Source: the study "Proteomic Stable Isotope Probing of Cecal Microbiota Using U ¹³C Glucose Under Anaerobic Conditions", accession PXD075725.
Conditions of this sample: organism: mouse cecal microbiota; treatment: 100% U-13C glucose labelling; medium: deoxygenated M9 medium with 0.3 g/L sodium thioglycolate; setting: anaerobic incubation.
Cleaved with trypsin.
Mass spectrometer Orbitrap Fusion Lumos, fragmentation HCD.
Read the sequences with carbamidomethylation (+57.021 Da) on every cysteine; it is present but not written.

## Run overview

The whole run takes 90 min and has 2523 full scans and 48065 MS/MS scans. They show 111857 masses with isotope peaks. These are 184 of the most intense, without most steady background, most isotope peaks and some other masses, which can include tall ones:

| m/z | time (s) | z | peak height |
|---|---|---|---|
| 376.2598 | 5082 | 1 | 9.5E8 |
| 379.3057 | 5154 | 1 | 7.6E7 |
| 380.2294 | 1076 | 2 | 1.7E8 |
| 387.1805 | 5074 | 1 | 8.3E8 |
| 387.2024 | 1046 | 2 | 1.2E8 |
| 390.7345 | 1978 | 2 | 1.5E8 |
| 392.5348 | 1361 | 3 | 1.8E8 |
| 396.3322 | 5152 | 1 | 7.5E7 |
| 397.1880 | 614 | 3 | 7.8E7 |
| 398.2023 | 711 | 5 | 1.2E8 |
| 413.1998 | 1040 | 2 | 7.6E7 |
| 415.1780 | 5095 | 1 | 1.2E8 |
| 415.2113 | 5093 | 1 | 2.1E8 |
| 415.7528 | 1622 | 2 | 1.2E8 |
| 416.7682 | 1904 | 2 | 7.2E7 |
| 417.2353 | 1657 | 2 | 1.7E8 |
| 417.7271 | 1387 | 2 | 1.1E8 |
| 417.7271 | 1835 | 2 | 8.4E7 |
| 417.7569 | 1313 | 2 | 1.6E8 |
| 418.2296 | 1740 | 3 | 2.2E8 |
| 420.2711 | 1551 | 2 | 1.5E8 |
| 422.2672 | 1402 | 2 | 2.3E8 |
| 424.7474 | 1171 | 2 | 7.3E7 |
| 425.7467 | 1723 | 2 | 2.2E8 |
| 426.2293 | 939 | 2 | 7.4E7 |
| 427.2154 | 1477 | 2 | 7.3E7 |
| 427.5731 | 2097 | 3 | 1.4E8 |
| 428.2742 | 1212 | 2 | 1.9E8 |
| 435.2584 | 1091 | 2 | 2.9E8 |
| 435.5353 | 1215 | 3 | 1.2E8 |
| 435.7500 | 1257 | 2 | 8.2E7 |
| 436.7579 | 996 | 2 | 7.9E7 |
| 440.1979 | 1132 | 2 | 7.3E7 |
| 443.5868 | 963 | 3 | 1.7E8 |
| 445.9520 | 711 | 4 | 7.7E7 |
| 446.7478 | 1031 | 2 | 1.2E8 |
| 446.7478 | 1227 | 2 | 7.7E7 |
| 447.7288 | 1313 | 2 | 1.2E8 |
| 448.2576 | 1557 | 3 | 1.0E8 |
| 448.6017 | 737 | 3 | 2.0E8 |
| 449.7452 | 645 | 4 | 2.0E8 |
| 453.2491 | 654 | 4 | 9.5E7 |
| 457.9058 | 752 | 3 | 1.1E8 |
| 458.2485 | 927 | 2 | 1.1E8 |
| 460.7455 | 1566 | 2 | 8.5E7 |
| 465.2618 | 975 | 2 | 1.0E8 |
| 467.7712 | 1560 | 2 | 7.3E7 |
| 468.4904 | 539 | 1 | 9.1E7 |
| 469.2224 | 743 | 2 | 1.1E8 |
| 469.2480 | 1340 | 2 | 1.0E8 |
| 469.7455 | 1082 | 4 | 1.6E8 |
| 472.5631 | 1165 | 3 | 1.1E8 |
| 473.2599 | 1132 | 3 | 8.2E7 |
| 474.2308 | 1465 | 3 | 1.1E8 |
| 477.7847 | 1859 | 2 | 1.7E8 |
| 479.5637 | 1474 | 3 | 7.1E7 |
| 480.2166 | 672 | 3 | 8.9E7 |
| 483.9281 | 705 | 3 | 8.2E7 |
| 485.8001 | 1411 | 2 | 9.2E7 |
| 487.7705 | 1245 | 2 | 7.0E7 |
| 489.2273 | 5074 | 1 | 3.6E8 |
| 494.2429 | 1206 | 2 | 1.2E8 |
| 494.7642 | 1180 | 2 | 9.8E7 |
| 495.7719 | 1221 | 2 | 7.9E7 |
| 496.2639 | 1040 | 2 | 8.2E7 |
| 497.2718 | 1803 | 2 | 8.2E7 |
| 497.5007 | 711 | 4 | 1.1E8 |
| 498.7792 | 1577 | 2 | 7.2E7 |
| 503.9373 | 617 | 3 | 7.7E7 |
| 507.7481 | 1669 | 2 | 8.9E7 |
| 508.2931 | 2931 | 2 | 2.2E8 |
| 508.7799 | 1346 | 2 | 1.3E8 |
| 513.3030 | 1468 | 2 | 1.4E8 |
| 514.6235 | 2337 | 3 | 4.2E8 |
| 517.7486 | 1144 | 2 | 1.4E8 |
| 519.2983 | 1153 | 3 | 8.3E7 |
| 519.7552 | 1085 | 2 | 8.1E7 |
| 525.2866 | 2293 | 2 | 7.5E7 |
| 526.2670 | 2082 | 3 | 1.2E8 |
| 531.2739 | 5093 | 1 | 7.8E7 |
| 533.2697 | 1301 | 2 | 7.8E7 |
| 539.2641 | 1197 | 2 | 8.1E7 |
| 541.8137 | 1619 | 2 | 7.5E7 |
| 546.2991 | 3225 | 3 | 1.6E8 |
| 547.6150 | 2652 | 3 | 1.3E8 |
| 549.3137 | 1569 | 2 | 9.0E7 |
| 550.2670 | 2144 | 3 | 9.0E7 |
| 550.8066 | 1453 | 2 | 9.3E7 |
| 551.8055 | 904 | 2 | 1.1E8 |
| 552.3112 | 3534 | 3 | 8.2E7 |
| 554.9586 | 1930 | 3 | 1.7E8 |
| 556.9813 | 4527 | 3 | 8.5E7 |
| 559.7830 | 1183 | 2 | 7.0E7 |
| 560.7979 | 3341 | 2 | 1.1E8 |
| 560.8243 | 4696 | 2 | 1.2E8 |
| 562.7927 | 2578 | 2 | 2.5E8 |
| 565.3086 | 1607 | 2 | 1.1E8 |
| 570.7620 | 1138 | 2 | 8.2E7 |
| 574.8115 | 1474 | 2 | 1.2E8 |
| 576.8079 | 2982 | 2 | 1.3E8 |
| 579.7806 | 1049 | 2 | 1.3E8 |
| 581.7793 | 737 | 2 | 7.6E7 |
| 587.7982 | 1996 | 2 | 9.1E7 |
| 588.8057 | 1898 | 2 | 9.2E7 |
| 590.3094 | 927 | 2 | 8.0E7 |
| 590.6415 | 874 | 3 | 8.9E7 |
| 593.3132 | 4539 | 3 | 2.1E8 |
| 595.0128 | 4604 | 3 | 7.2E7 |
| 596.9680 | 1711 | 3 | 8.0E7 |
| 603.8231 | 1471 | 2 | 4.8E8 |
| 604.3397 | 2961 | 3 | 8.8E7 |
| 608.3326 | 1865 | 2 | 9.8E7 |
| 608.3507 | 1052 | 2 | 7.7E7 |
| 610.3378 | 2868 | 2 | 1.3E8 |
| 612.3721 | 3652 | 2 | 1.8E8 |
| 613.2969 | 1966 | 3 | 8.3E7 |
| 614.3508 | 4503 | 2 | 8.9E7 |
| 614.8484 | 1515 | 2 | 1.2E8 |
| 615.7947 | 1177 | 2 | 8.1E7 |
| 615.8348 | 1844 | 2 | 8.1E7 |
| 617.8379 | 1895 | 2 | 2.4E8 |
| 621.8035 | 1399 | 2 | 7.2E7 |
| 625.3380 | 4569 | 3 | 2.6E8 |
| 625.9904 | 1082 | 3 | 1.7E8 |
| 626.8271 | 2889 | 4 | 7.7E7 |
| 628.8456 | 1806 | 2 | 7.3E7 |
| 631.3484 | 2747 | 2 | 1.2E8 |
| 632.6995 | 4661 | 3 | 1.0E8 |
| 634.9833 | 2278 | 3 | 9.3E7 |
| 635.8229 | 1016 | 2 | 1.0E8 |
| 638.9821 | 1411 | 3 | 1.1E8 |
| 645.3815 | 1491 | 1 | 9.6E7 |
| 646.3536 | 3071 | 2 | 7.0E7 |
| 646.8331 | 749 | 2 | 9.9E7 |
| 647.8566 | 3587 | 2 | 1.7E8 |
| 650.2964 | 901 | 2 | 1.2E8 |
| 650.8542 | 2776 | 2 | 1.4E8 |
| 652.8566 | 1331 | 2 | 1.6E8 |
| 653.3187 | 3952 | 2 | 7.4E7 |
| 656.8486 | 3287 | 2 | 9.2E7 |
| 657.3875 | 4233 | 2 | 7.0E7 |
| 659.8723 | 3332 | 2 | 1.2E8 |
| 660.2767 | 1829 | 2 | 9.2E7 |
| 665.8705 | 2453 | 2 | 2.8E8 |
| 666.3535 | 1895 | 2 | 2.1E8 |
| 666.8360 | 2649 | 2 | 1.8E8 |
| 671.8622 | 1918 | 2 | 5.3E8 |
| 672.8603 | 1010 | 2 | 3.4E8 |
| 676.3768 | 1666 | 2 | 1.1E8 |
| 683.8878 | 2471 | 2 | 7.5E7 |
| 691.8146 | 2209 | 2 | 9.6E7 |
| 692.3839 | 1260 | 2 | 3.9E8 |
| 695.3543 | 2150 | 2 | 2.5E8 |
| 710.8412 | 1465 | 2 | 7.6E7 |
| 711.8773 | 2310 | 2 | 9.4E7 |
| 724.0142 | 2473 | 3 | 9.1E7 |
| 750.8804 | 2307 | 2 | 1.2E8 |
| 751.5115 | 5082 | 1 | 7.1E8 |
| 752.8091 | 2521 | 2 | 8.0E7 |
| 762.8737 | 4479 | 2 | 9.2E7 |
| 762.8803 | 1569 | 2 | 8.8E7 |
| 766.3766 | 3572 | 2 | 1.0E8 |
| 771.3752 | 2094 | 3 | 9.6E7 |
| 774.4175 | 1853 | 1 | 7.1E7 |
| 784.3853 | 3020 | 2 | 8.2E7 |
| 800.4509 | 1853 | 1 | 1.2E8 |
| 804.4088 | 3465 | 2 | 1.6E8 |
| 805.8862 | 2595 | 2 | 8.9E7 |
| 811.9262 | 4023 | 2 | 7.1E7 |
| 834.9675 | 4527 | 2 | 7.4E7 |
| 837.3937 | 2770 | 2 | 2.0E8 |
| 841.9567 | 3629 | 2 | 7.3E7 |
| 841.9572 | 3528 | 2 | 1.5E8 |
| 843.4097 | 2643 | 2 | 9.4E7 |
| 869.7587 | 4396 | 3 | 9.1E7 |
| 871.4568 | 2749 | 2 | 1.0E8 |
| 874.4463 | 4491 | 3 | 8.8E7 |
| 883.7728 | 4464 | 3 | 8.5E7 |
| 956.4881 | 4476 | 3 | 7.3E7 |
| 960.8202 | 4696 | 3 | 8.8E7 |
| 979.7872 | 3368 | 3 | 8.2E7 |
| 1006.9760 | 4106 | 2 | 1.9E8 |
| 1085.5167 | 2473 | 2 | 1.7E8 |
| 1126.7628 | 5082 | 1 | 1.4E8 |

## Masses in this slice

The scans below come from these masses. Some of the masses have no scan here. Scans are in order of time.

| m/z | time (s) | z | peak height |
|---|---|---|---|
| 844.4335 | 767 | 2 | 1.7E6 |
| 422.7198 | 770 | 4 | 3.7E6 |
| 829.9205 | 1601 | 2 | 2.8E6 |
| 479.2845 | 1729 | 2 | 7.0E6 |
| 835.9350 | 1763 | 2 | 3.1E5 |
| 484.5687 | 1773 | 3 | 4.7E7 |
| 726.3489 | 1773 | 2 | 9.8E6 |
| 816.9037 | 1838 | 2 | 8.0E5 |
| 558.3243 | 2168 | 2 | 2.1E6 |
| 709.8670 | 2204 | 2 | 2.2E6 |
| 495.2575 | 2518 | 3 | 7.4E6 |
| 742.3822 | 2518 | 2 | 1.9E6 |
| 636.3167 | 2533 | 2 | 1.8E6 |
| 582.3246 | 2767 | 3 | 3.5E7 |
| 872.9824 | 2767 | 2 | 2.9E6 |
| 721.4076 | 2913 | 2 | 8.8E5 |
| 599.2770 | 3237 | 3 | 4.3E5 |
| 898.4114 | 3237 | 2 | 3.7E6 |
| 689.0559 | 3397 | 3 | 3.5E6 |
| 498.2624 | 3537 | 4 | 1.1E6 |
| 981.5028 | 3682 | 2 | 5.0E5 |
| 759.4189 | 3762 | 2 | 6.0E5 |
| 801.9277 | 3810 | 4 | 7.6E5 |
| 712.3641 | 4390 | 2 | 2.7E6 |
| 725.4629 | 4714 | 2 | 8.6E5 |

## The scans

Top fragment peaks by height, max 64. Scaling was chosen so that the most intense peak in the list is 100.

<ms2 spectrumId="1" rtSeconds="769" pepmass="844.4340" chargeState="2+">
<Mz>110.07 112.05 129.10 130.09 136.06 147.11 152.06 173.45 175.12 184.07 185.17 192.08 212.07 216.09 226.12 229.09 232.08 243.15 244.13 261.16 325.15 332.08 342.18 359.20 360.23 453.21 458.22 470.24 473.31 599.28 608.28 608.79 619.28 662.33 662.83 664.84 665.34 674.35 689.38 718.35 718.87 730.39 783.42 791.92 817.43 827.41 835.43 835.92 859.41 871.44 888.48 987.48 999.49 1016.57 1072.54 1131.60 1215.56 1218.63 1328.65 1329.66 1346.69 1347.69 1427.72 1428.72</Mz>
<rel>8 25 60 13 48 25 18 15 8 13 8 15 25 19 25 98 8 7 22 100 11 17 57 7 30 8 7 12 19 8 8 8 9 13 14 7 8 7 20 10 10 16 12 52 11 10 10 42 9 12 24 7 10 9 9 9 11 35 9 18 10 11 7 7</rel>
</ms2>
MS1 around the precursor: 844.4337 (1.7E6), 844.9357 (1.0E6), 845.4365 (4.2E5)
Proposed sequence: NNLQSDKAQSELVNK
Estimated confidence: confident, 99%
Explained peaks: y1-H2O 129.10 | y1-NH3 130.09 | y1 147.11 | b2-NH3 212.07 | b2 229.09 | y2-H2O 243.15 | y2-NH3 244.13 | y2 261.16 | b3-NH3 325.15 | b3 342.18 | y3 360.23 | b4-NH3 453.21 | int(QSEL) 458.22 | b4 470.24 | y4 473.31 | b11-H2O^2+ 599.28 | b11^2+ 608.28 | b11^2+ M+1 608.79 | y12-NH3^2+ 665.34 | y6 689.38 | y13^2+ 730.39 | parent-H2O^2+ 835.43 | parent-NH3^2+ 835.92 | b8 871.44 | y8 888.48 | b9 999.49 | y9 1016.57 | y10 1131.60 | b11 1215.56 | y11 1218.63 | b12 1328.65 | y12-NH3 1329.66 | y12 1346.69 | y12 M+1 1347.69 | b13 1427.72 | b13 M+1 1428.72

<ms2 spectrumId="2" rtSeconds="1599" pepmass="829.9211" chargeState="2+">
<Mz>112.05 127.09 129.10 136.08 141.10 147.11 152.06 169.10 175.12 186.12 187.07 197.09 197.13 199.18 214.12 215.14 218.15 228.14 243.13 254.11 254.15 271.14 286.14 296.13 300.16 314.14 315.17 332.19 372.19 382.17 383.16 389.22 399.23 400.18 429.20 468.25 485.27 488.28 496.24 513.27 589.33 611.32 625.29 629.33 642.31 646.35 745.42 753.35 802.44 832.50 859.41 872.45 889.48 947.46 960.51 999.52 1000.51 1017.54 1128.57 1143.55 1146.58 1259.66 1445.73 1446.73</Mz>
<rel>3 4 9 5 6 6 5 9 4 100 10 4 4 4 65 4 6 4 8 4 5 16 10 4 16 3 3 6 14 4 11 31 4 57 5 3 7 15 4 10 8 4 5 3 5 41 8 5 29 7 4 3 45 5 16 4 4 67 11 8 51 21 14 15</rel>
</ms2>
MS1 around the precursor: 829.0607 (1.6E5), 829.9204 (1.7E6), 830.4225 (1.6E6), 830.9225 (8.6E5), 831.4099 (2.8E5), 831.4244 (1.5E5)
Proposed sequence: NVGEIADASGVGTVGNAK
Estimated confidence: confident, 99%
Explained peaks: y1-H2O 129.10 | y1 147.11 | a2 186.12 | int(GE) 187.07 | b2-NH3 197.09 | b2 214.12 | int(EI-CO) 215.14 | y2 218.15 | int(EI) 243.13 | b3-NH3 254.11 | b3 271.14 | int(VGE) 286.14 | int(GEI) 300.16 | y3-NH3 315.17 | y3 332.19 | y4-NH3 372.19 | b4-H2O 382.17 | b4-NH3 383.16 | y4 389.22 | int(VGEI) 399.23 | b4 400.18 | int(EIAD) 429.20 | a5 485.27 | y5 488.28 | b5-NH3 496.24 | b5 513.27 | y6 589.33 | y7-NH3 629.33 | y7 646.35 | y8 745.42 | b8-NH3 753.35 | y9 802.44 | y10-NH3 872.45 | y10 889.48 | y11 960.51 | y13-H2O 1128.57 | y13 1146.58 | y14 1259.66 | y16 1445.73 | y16 M+1 1446.73

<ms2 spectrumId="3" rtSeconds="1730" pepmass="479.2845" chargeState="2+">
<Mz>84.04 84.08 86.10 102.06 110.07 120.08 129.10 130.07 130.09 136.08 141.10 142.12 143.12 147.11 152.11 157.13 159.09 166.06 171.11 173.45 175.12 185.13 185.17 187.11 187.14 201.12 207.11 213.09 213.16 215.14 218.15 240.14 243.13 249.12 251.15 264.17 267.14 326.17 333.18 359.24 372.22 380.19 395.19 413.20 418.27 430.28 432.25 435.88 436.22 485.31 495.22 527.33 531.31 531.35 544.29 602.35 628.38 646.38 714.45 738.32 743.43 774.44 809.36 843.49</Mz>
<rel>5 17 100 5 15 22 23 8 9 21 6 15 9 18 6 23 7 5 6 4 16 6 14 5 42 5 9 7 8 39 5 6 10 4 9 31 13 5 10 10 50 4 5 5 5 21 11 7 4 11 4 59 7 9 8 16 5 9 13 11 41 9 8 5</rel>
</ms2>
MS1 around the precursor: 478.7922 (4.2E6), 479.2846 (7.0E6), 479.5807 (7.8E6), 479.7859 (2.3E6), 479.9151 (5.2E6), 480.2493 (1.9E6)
Proposed sequence: ITPDLSIAK
Estimated confidence: confident, 99%
Explained peaks: imm K-NH3 84.08 | imm L/I 86.10 | y1-H2O 129.10 | y1-NH3 130.09 | y1 147.11 | a2 187.14 | y2-NH3 201.12 | b2 215.14 | y2 218.15 | int(PDL) 326.17 | y7^2+ 372.22 | int(PDLS) 413.20 | y4 418.27 | y5 531.35 | y6 646.38 | y7 743.43

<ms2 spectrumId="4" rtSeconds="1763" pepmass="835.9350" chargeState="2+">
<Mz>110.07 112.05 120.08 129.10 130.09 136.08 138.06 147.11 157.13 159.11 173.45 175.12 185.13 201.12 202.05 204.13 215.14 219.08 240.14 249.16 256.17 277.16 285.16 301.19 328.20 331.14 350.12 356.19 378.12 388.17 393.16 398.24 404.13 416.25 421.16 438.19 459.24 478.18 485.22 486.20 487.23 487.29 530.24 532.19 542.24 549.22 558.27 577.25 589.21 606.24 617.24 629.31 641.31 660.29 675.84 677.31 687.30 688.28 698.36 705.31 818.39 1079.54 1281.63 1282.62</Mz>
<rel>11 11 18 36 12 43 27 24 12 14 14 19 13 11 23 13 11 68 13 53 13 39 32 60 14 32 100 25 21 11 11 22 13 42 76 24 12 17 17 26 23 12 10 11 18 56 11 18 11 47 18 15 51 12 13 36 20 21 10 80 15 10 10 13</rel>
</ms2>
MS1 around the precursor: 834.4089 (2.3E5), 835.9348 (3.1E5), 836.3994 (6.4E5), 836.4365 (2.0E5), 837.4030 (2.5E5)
Proposed sequence: YIITTADKVDSYPGK
Estimated confidence: fairly confident, 90%
Explained peaks: y1-H2O 129.10 | y1-NH3 130.09 | imm Y 136.08 | y1 147.11 | y2 204.13 | a2 249.16 | b2 277.16 | y3 301.19 | y10 1079.54 | y12 1281.63 | y12 M+1 1282.62

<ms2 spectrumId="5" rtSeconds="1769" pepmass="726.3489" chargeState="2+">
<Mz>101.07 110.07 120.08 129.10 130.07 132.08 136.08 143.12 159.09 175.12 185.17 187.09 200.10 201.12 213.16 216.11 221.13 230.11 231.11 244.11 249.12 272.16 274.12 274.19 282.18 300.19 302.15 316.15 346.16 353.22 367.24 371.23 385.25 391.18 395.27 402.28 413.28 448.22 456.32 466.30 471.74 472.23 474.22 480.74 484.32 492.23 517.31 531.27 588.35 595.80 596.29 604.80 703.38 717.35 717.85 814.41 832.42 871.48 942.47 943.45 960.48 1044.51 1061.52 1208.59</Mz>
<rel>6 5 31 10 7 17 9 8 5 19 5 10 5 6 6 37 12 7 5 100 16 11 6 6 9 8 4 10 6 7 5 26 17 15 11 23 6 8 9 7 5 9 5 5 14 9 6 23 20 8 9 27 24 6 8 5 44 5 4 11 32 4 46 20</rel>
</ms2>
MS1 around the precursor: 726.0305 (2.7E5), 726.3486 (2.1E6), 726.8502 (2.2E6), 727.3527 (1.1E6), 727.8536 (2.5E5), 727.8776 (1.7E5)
Proposed sequence: GWFTQEDADKVR
Estimated confidence: confident, 99%
Explained peaks: imm Q 101.07 | imm F 120.08 | imm W 159.09 | y1 175.12 | a2 216.11 | int(FT-CO) 221.13 | int(TQ) 230.11 | int(FT-H2O) 231.11 | b2 244.11 | int(FT) 249.12 | y2 274.19 | b3 391.18 | y3 402.28 | y8-H2O^2+ 471.74 | y8-NH3^2+ 472.23 | b4-H2O 474.22 | y8^2+ 480.74 | b4 492.23 | y4 517.31 | y9^2+ 531.27 | y5 588.35 | y10-H2O^2+ 595.80 | y10-H2O^2+ M+1 596.29 | y10^2+ 604.80 | y6 703.38 | parent-H2O^2+ 717.35 | parent-H2O^2+ M+1 717.85 | y7-H2O 814.41 | y7 832.42 | y8-H2O 942.47 | y8-NH3 943.45 | y8 960.48 | y9-NH3 1044.51 | y9 1061.52 | y10 1208.59

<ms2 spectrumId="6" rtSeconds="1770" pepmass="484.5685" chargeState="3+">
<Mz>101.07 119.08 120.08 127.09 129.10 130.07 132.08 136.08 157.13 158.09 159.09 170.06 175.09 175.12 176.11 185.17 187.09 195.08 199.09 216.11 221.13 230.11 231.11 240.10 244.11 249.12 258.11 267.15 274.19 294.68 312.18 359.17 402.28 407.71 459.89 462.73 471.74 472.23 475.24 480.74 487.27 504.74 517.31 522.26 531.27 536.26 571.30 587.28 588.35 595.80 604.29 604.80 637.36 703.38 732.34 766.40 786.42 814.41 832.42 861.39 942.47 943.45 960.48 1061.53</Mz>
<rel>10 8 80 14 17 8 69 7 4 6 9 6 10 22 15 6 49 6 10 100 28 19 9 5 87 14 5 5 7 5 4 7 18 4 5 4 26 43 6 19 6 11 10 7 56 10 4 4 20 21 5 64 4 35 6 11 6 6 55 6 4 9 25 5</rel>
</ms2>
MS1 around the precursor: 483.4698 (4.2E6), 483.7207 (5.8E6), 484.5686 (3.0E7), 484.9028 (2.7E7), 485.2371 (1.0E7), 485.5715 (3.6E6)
Same neutral mass as scan 5, at another charge and at about the same time. The peaks in common include that scan's y5, y6, y7, y8, y8^2+, y9, y9^2+ and y10^2+.
Proposed sequence: GWFTQEDADKVR
Estimated confidence: confident, 99%
Explained peaks: imm Q 101.07 | imm F 120.08 | y1-NH3 158.09 | imm W 159.09 | y1 175.12 | a2 216.11 | int(FT-CO) 221.13 | int(TQ) 230.11 | int(FT-H2O) 231.11 | int(QE-H2O) 240.10 | b2 244.11 | int(FT) 249.12 | int(QE) 258.11 | y2 274.19 | y5^2+ 294.68 | y3 402.28 | y7-H2O^2+ 407.71 | y8-H2O^2+ 471.74 | y8-NH3^2+ 472.23 | y8^2+ 480.74 | y4 517.31 | y9-H2O^2+ 522.26 | y9^2+ 531.27 | y5 588.35 | y10-H2O^2+ 595.80 | y10^2+ 604.80 | y6 703.38 | y7-H2O 814.41 | y7 832.42 | y8-H2O 942.47 | y8-NH3 943.45 | y8 960.48 | y9 1061.53
Probable co-eluting peptide: FFKENCLMEQEYHR, 4+, precursor 483.47. Ions: y2 312.18 | y3 475.24 | y4 604.29 | y5 732.34 | y6 861.39

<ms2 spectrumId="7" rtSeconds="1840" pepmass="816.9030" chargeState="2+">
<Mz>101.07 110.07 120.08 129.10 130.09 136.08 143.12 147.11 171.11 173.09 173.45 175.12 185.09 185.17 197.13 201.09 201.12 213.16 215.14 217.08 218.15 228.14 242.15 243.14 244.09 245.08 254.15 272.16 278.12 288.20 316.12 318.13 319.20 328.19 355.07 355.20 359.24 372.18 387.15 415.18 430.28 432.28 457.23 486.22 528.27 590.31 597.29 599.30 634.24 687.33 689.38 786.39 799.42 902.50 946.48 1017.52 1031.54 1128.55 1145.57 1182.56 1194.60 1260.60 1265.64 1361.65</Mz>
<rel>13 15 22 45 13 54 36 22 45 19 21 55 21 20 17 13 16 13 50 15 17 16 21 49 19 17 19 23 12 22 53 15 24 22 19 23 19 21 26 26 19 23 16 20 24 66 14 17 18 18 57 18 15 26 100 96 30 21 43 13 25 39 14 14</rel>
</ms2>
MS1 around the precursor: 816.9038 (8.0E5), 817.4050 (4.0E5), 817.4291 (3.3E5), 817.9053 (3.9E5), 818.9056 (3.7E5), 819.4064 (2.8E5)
Proposed sequence: none found

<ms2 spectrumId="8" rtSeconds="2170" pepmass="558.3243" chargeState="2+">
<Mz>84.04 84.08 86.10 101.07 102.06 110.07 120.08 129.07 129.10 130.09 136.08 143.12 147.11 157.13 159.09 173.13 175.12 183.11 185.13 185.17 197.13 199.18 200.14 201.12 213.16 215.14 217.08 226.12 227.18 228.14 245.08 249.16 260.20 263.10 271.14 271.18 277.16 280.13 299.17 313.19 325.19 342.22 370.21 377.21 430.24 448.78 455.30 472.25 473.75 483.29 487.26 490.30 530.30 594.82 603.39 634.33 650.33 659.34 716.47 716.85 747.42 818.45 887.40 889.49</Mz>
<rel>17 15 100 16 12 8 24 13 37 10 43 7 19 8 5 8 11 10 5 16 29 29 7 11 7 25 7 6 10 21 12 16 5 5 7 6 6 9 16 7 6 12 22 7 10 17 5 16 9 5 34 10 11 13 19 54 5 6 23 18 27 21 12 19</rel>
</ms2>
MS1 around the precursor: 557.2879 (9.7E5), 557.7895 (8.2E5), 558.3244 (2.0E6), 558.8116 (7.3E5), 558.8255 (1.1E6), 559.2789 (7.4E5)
Proposed sequence: QAAELKKAEK
Estimated confidence: leaning, 65%
Next best: none of these - doubtful, 35%
Explained peaks: imm E-H2O 84.04 | imm K-NH3 84.08 | imm L/I 86.10 | a1 101.07 | imm E 102.06 | y1-H2O 129.10 | y1-NH3 130.09 | y1 147.11 | b3 271.14 | y5 603.39 | y6 716.47
Probable co-eluting peptide: AGVAAIFGPGTR, 2+, precursor 558.81. Ions: b2 129.07 | y1 175.12 | b3 228.14 | b4 299.17 | b5 370.21 | y4 430.24 | b6 483.29 | y5 487.26 | y6 634.33 | y7 747.42 | y8 818.45 | y9 889.49

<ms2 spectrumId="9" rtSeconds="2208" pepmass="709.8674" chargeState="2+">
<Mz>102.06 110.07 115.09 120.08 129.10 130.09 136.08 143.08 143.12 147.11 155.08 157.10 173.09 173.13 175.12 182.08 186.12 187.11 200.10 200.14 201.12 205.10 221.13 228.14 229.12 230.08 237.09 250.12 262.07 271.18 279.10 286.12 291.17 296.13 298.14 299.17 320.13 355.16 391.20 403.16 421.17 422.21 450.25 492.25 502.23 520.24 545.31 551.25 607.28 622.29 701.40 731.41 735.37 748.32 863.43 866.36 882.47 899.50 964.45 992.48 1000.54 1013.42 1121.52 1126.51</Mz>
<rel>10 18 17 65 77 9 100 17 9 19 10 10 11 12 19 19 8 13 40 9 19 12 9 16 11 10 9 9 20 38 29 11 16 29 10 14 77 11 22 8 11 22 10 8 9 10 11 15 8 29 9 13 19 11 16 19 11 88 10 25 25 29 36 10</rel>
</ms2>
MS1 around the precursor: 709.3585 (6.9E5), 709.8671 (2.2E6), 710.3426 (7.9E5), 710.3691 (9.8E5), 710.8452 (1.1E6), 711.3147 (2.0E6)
Proposed sequence: FGDVTPASVNLNGK
Estimated confidence: confident, 99%
Explained peaks: imm F 120.08 | y1-H2O 129.10 | y1-NH3 130.09 | y1 147.11 | y2-H2O 186.12 | y2-NH3 187.11 | b2 205.10 | b3 320.13 | y9^2+ 450.25 | a5 492.25 | b5-H2O 502.23 | b5 520.24 | y5 545.31 | y7 731.41 | y9-NH3 882.47 | y9 899.50 | y10 1000.54

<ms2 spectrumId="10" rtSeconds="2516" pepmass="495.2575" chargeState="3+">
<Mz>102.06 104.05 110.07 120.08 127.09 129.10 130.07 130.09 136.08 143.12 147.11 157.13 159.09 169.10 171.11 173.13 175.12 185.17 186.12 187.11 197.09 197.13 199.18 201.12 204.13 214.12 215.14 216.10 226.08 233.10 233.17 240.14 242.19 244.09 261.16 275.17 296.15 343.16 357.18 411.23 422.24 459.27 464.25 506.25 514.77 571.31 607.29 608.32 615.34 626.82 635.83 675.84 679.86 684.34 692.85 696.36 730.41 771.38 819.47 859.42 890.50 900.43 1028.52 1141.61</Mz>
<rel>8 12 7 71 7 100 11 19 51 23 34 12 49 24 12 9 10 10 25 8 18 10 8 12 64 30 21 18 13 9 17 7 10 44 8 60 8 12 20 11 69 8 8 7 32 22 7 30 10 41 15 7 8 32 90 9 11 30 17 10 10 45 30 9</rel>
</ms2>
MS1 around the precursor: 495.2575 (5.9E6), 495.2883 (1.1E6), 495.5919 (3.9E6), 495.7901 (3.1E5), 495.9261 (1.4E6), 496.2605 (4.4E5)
Proposed sequence: VNEIKEYWFAGK
Estimated confidence: confident, 99%
Explained peaks: imm E 102.06 | imm F 120.08 | y1-H2O 129.10 | y1-NH3 130.09 | imm Y 136.08 | y1 147.11 | imm W 159.09 | a2 186.12 | y2-NH3 187.11 | b2-NH3 197.09 | y2 204.13 | b2 214.12 | int(NE-CO) 216.10 | int(NE-H2O) 226.08 | int(IK) 242.19 | int(NE) 244.09 | y3 275.17 | y5-NH3^2+ 296.15 | b3 343.16 | int(NEI) 357.18 | y4 422.24 | y8-NH3^2+ 506.25 | y8^2+ 514.77 | y9^2+ 571.31 | int(KEYW) 607.29 | y5 608.32 | y10-H2O^2+ 626.82 | y10^2+ 635.83 | y11-NH3^2+ 684.34 | y11^2+ 692.85 | b6-NH3 696.36 | y6 771.38 | b7-NH3 859.42 | y7 900.43 | y8 1028.52 | y9 1141.61

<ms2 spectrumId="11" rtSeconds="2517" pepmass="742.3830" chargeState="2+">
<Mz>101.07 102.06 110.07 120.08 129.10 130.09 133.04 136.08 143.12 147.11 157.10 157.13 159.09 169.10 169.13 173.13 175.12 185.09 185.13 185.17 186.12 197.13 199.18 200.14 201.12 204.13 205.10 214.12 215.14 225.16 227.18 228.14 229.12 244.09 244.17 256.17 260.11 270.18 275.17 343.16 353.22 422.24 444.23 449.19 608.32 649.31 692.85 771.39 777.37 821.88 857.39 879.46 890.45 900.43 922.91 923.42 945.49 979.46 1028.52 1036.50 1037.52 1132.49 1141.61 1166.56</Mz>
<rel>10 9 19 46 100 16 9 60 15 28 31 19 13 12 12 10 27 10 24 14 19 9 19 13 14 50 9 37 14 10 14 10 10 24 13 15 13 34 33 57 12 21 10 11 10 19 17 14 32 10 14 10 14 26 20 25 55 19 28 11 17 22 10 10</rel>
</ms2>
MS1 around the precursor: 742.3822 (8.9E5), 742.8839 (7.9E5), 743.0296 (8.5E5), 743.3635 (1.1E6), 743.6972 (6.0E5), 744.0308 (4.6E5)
Same neutral mass as scan 10, at another charge and at about the same time. The peaks in common include scan 10's y3, y4, y5, y6, y7, y8, y9 and y11^2+.
Proposed sequence: VNEIKEYWFAGK
Estimated confidence: confident, 99%
Explained peaks: imm E 102.06 | imm F 120.08 | y1-H2O 129.10 | y1-NH3 130.09 | imm Y 136.08 | y1 147.11 | imm W 159.09 | a2 186.12 | y2 204.13 | b2 214.12 | y3 275.17 | b3 343.16 | y4 422.24 | y5 608.32 | y11^2+ 692.85 | y6 771.39 | y7 900.43 | y8 1028.52 | y9 1141.61

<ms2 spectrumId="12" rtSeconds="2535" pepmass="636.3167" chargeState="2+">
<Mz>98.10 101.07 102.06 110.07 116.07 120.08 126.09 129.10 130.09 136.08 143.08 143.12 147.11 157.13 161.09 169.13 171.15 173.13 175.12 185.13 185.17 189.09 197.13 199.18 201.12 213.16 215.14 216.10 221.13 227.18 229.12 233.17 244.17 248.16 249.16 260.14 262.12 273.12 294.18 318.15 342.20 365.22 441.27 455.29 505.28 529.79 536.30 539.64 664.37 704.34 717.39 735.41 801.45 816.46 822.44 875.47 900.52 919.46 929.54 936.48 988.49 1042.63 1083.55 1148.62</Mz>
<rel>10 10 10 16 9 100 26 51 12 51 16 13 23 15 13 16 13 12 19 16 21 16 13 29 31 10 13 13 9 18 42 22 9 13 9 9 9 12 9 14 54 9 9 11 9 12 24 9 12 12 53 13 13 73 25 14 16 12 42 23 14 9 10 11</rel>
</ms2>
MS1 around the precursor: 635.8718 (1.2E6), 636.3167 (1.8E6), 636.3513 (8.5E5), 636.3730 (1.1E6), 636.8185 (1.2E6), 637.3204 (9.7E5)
Proposed sequence: unassigned
Part of the spectrum fits: IDILVNNAGITK, 2+, precursor 635.87. Ions: y1 147.11 | b2 229.12 | y2 248.16 | b3 342.20 | b4 455.29 | y7 717.39 | y8 816.46 | y9 929.54 | y10 1042.63

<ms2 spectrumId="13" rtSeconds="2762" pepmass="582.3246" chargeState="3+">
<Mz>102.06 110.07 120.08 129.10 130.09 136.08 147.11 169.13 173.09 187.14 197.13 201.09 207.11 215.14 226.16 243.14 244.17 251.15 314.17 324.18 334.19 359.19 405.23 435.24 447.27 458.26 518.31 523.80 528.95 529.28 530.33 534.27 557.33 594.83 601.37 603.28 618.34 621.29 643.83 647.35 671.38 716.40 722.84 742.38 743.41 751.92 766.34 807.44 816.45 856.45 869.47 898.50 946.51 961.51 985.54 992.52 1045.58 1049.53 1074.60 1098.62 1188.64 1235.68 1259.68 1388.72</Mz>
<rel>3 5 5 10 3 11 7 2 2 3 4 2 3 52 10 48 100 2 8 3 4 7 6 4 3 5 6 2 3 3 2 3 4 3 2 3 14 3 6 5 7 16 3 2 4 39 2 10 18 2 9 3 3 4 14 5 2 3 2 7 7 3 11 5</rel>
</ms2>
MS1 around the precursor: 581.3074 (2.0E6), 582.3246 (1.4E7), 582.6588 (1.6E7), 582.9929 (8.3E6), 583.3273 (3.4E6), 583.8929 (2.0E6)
Proposed sequence: IEAPVHISNLNVVDPK
Estimated confidence: confident, 99%
Explained peaks: imm E 102.06 | imm H 110.07 | y1-H2O 129.10 | y1-NH3 130.09 | y1 147.11 | int(PV-CO) 169.13 | int(EA-CO) 173.09 | int(PV) 197.13 | int(EA) 201.09 | a2 215.14 | y2-H2O 226.16 | b2 243.14 | y2 244.17 | int(HI) 251.15 | b3 314.17 | b6^2+ 324.18 | int(PVH) 334.19 | y3 359.19 | int(APVH) 405.23 | int(PVHI) 447.27 | y4 458.26 | y5 557.33 | b11^2+ 594.83 | y11^2+ 618.34 | b6 647.35 | y6 671.38 | y13^2+ 716.40 | y14-NH3^2+ 743.41 | y14^2+ 751.92 | y15-H2O^2+ 807.44 | y15^2+ 816.45 | y8 898.50 | b9 961.51 | y9 985.54 | b10 1074.60 | y10 1098.62 | b11 1188.64 | y11 1235.68

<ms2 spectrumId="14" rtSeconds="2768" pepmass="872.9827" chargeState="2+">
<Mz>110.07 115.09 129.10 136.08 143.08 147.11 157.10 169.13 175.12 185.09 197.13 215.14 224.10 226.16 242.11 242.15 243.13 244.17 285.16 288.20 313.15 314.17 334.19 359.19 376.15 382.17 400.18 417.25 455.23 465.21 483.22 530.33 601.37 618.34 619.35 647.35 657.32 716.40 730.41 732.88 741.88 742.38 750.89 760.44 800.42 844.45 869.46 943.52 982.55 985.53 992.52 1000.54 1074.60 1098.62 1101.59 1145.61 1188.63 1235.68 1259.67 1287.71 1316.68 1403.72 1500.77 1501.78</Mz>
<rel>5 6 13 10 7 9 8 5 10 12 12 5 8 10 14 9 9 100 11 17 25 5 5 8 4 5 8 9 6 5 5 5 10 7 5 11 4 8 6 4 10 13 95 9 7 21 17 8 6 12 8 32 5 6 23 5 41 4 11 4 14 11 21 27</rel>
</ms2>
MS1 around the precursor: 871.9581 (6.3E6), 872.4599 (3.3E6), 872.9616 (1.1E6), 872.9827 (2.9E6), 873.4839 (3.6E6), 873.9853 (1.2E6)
The same neutral mass as scan 13, at another charge and at about the same time. The peaks in common include that scan's y1, y2, y3, y9, y10, y11, y11^2+ and y13^2+.
Proposed sequence: IEAPVHISNLNVVDPK
Estimated confidence: confident, 99%
Explained peaks: imm H 110.07 | y1-H2O 129.10 | y1 147.11 | a2 215.14 | y2-H2O 226.16 | b2 243.13 | y2 244.17 | b3 314.17 | int(PVH) 334.19 | y3 359.19 | y11^2+ 618.34 | a6 619.35 | b6 647.35 | y13^2+ 716.40 | b7 760.44 | y9 985.53 | b10 1074.60 | y10 1098.62 | y11 1235.68 | b12 1287.71
Probable co-eluting peptide: AAVPSGASTGVNEALELR, 2+, precursor 871.46. Ions: b2 143.08 | y1 175.12 | b3 242.15 | y2 288.20 | y3 417.25 | y4 530.33 | y5 601.37 | y6 730.41 | b9 742.38 | y7 844.45 | y8 943.52 | y9 1000.54 | y10 1101.59 | y11 1188.63 | y12 1259.67 | y13 1316.68 | y14 1403.72 | y15 1500.77

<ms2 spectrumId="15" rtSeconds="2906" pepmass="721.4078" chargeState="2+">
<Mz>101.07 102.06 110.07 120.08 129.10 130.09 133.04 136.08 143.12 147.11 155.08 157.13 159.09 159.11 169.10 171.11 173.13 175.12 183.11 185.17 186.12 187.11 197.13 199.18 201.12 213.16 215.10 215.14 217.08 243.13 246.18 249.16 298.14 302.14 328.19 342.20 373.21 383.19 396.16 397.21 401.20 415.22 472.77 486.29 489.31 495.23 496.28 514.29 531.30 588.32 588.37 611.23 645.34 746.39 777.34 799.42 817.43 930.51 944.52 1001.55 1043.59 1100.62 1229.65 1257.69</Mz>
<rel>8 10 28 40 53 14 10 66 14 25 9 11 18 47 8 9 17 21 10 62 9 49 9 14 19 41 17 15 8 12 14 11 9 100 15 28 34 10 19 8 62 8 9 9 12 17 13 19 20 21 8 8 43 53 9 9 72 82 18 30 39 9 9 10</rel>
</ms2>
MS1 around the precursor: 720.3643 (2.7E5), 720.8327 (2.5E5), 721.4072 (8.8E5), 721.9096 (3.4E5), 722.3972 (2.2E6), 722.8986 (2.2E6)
Proposed sequence: VIEVGPCVVTQIK
Estimated confidence: confident, 99%
Explained peaks: imm Q 101.07 | imm E 102.06 | y1-H2O 129.10 | y1-NH3 130.09 | imm C(cam) 133.04 | y1 147.11 | a2 185.17 | b2 213.16 | b3 342.20 | y8^2+ 472.77 | y4 489.31 | y5 588.37 | y8 944.52 | y9 1001.55 | y10 1100.62 | y11 1229.65

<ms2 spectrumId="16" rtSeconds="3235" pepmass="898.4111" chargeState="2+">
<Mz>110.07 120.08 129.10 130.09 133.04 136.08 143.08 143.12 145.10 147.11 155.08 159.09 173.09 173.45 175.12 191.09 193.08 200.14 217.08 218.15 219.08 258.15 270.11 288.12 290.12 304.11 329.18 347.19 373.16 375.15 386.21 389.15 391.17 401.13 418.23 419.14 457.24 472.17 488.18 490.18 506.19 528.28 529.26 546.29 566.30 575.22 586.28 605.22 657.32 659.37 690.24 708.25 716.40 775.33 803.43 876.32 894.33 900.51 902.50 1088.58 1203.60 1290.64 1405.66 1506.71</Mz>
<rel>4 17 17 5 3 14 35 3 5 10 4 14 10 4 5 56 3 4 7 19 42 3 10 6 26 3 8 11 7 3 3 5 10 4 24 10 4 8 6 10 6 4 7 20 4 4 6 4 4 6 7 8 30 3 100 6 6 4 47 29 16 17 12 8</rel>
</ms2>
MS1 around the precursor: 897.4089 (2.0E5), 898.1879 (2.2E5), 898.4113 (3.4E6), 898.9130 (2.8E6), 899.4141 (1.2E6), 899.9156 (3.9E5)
Proposed sequence: SMATDSDWVSGLQAEAK
Estimated confidence: confident, 99%
Explained peaks: y1-H2O 129.10 | y1-NH3 130.09 | int(AT-CO) 145.10 | y1 147.11 | int(AT-H2O) 155.08 | imm W 159.09 | int(AT) 173.09 | a2 191.09 | y2-H2O 200.14 | int(TD) 217.08 | y2 218.15 | b2 219.08 | int(SGL) 258.15 | int(ATD-H2O) 270.11 | int(ATD) 288.12 | b3 290.12 | int(TDS) 304.11 | y3-H2O 329.18 | y3 347.19 | b4-H2O 373.16 | int(ATDS) 375.15 | int(SGLQ) 386.21 | int(SDW) 389.15 | b4 391.17 | y4 418.23 | int(TDSD) 419.14 | b5-H2O 488.18 | b5 506.19 | y5-H2O 528.28 | y5-NH3 529.26 | y5 546.29 | b6-H2O 575.22 | y6 659.37 | b7-H2O 690.24 | b7 708.25 | y7 716.40 | y8 803.43 | b8-H2O 876.32 | b8 894.33 | y9 902.50 | y10 1088.58 | y11 1203.60 | y12 1290.64 | y13 1405.66 | y14 1506.71

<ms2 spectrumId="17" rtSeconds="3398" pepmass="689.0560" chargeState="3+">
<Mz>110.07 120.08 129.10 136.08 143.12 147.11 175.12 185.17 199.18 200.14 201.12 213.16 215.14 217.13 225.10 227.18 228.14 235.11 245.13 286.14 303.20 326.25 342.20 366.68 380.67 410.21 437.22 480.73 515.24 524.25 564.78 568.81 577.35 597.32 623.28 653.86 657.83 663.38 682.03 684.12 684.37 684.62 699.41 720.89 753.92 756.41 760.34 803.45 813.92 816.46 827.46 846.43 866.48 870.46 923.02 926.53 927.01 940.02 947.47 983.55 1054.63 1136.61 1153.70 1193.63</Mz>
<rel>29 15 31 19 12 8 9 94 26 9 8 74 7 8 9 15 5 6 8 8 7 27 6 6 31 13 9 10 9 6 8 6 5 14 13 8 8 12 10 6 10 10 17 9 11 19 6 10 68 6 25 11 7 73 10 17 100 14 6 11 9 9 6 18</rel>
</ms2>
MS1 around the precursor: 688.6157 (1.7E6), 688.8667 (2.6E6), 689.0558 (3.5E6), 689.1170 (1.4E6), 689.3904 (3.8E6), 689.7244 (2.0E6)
Proposed sequence: VLLLDADGDVKVGAPAVEGVK
Estimated confidence: confident, 99%
Explained peaks: y1-H2O 129.10 | y1 147.11 | a2 185.17 | int(LL-CO) 199.18 | b2 213.16 | int(LL) 227.18 | int(VGA) 228.14 | int(VEG) 286.14 | y3 303.20 | b3 326.25 | int(LLD) 342.20 | y12^2+ 577.35 | y14^2+ 663.38 | y7 699.41 | y15^2+ 720.89 | y16^2+ 756.41 | y17^2+ 813.92 | y9 827.46 | y18^2+ 870.46 | y10 926.53 | y19^2+ 927.01 | y20^2+ 983.55 | y11 1054.63 | y12 1153.70

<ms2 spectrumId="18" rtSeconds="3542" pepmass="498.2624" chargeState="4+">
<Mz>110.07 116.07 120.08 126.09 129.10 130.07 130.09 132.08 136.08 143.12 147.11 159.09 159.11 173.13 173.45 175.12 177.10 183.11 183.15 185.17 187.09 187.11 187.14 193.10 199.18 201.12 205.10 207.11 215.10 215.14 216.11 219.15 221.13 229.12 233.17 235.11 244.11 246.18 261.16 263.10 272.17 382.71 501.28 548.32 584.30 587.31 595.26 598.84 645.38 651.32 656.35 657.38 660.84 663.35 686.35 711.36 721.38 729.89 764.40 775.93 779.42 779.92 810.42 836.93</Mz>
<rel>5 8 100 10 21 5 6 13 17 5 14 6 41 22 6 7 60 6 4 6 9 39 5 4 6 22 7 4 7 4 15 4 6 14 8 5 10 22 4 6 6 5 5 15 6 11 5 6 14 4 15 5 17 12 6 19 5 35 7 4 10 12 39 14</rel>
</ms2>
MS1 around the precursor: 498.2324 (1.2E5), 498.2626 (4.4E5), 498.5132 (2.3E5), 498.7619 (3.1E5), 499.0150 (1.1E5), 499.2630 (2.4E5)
Proposed sequence: GFIDVFDEEAHKIKDVK
Estimated confidence: confident, 99%
Explained peaks: imm H 110.07 | imm F 120.08 | y1-H2O 129.10 | y1-NH3 130.09 | y1 147.11 | a2 177.10 | b2-H2O 187.09 | b2 205.10 | y2 246.18 | y10^2+ 598.84 | y11^2+ 656.35 | y12^2+ 729.89 | y13^2+ 779.42 | y13^2+ M+1 779.92 | y14^2+ 836.93

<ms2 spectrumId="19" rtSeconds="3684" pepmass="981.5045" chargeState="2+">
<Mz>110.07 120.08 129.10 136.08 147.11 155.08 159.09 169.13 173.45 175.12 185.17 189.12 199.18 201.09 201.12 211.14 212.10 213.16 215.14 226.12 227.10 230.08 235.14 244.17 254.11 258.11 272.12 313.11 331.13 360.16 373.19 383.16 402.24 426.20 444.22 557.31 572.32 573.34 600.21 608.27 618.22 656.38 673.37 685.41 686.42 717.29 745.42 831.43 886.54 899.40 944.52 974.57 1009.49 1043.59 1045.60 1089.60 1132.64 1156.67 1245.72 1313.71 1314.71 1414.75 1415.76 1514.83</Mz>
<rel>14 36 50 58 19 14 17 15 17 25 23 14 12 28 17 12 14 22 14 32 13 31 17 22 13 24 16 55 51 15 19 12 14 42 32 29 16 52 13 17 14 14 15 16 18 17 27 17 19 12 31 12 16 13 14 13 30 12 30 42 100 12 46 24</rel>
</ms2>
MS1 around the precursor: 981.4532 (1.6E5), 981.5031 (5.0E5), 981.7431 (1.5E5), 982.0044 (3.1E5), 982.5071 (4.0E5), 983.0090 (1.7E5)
Proposed sequence: EAAEGCVLSATKPGFAAIVA
Estimated confidence: fairly confident, 90%
Explained peaks: imm F 120.08 | y2 189.12 | b2 201.09 | b3-H2O 254.11 | b3 272.12 | b4-H2O 383.16 | b6-H2O 600.21 | b6 618.22 | b7 717.29 | y8 745.42 | b9-H2O 899.40 | y10 974.57 | y11 1045.60 | y12 1132.64 | y13 1245.72

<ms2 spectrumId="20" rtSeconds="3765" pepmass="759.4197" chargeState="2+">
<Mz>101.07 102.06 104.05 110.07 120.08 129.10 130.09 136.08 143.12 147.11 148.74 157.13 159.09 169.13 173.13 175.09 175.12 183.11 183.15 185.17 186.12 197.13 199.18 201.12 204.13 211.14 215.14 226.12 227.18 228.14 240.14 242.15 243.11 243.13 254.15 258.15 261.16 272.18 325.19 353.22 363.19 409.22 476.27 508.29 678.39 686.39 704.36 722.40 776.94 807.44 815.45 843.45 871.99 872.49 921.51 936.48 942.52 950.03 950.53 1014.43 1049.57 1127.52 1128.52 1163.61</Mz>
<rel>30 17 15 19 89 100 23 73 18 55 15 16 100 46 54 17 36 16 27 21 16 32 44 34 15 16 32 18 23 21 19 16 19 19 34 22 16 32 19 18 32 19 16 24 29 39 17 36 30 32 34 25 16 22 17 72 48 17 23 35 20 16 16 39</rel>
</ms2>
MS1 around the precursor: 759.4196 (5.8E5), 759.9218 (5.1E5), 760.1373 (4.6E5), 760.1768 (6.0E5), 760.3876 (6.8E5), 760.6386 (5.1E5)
Proposed sequence: LLQNIEEGIVFSR
Estimated confidence: confident, 99%
Explained peaks: imm Q 101.07 | imm E 102.06 | imm F 120.08 | y1 175.12 | a2 199.18 | b2 227.18 | y3 409.22 | y4 508.29 | y6 678.39 | y7 807.44 | y8 936.48 | y9 1049.57 | y10 1163.61
Probable co-eluting peptide: KIEELTEVPVGVISVGPDRTQTVIISEK, 4+, precursor 759.93. Ions: y1 147.11 | y3 363.19 | y4 476.27 | b7 843.45 | b8 942.52

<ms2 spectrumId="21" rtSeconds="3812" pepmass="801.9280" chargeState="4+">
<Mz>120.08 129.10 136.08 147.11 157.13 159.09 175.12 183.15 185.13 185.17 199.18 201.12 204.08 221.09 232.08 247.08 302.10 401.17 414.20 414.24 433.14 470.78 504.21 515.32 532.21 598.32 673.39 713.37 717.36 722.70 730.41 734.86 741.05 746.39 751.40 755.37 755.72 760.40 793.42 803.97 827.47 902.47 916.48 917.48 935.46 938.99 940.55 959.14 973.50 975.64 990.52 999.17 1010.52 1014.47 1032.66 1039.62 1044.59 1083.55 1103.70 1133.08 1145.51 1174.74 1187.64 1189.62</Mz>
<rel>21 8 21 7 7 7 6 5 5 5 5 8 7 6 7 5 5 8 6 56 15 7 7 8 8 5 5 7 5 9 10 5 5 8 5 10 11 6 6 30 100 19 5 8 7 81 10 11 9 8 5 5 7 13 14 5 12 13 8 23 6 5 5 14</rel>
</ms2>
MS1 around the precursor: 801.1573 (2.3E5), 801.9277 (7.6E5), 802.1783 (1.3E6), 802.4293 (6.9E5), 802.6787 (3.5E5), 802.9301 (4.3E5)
Proposed sequence: ALEHEIDRLDSETPKVNAFVLPGGTPLSAK
Estimated confidence: fairly confident, 90%
Explained peaks: imm F 120.08 | y1-H2O 129.10 | y1 147.11 | a2 157.13 | b2 185.13 | y2-NH3 201.12 | y9^2+ 414.24 | y10^2+ 470.78 | y5 515.32 | y7 673.39 | b19^3+ 722.70 | y8 730.41 | b13^2+ 755.37 | b20^3+ 755.72 | b21^3+ 793.42 | y9 827.47 | b16^2+ 917.48 | y10 940.55 | y11 1039.62 | b19^2+ 1083.55 | b20^2+ 1133.08 | b21^2+ 1189.62

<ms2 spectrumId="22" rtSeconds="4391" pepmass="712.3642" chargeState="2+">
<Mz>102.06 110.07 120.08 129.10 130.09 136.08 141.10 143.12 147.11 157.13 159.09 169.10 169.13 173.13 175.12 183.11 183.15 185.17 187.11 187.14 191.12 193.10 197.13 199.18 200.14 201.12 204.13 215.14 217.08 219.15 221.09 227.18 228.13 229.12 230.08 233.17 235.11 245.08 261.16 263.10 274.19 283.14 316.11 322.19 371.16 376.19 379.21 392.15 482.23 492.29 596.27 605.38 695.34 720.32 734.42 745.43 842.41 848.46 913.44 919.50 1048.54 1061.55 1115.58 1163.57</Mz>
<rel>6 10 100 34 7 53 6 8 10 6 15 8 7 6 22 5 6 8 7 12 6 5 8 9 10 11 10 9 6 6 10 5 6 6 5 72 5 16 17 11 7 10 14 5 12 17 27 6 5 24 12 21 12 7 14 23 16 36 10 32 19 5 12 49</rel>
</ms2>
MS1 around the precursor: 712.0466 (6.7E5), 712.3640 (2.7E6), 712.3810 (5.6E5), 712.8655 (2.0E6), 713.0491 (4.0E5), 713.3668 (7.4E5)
Proposed sequence: LFDEANEILGFR
Estimated confidence: confident, 99%
Explained peaks: imm E 102.06 | imm F 120.08 | y1 175.12 | int(IL-CO) 199.18 | int(DE-CO) 217.08 | int(IL) 227.18 | a2 233.17 | int(FD-CO) 235.11 | int(DE) 245.08 | b2 261.16 | int(FD) 263.10 | int(DEA) 316.11 | y2 322.19 | b3 376.19 | y3 379.21 | int(FDE) 392.15 | y4 492.29 | y5 605.38 | y6 734.42 | y7 848.46 | y8 919.50 | y9 1048.54 | y10 1163.57

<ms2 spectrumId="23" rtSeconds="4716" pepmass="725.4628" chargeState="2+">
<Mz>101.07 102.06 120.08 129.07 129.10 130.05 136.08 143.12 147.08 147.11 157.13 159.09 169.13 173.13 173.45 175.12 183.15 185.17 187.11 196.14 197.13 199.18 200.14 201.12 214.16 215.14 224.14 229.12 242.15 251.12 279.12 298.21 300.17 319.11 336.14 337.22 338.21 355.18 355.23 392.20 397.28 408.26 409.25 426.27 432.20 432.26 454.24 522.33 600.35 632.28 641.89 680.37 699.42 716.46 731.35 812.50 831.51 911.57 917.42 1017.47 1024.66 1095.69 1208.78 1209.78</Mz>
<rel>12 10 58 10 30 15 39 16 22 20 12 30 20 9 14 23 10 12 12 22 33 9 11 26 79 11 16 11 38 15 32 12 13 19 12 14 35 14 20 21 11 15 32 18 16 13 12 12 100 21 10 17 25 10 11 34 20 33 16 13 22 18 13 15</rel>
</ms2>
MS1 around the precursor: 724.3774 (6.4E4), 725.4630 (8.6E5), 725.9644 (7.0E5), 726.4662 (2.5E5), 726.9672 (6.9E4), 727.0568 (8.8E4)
Proposed sequence: QILALVLVPAWVK
Estimated confidence: confident, 99%
Explained peaks: a1 101.07 | y1-H2O 129.10 | y1 147.11 | imm W 159.09 | int(VP-CO) 169.13 | int(VP) 197.13 | a2 214.16 | b2-H2O 224.14 | b2 242.15 | int(ILA) 298.21 | b3-H2O 337.22 | b3-NH3 338.21 | int(PAW) 355.18 | b3 355.23 | int(LALV) 397.28 | b4-H2O 408.26 | b4-NH3 409.25 | b4 426.27 | y3 432.26 | int(VPAW) 454.24 | b5-NH3 522.33 | y5 600.35 | y6 699.42 | parent-H2O^2+ 716.46 | y7 812.50 | y8 911.57 | y9 1024.66 | y10 1095.69 | y11 1208.78 | y11 M+1 1209.78

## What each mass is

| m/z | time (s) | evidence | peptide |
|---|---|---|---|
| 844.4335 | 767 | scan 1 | NNLQSDKAQSELVNK |
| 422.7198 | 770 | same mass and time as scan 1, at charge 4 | NNLQSDKAQSELVNK |
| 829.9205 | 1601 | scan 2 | NVGEIADASGVGTVGNAK |
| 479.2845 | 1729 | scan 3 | ITPDLSIAK |
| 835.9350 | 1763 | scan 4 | YIITTADKVDSYPGK |
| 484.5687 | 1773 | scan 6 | GWFTQEDADKVR |
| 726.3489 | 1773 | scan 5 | GWFTQEDADKVR |
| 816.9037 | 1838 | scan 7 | no label |
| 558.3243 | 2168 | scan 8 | QAAELKKAEK (uncertain) |
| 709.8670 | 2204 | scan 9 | FGDVTPASVNLNGK |
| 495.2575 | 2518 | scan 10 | VNEIKEYWFAGK |
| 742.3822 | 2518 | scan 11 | VNEIKEYWFAGK |
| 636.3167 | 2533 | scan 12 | no label |
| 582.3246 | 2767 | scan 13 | IEAPVHISNLNVVDPK |
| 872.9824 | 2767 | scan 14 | IEAPVHISNLNVVDPK |
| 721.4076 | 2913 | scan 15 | VIEVGPCVVTQIK |
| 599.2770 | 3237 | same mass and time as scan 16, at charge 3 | SMATDSDWVSGLQAEAK |
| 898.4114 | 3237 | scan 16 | SMATDSDWVSGLQAEAK |
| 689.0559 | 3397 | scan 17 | VLLLDADGDVKVGAPAVEGVK |
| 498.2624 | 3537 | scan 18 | GFIDVFDEEAHKIKDVK |
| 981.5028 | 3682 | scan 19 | EAAEGCVLSATKPGFAAIVA |
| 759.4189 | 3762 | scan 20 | LLQNIEEGIVFSR |
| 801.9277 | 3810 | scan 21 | ALEHEIDRLDSETPKVNAFVLPGGTPLSAK |
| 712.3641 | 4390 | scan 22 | LFDEANEILGFR |
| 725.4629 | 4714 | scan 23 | QILALVLVPAWVK |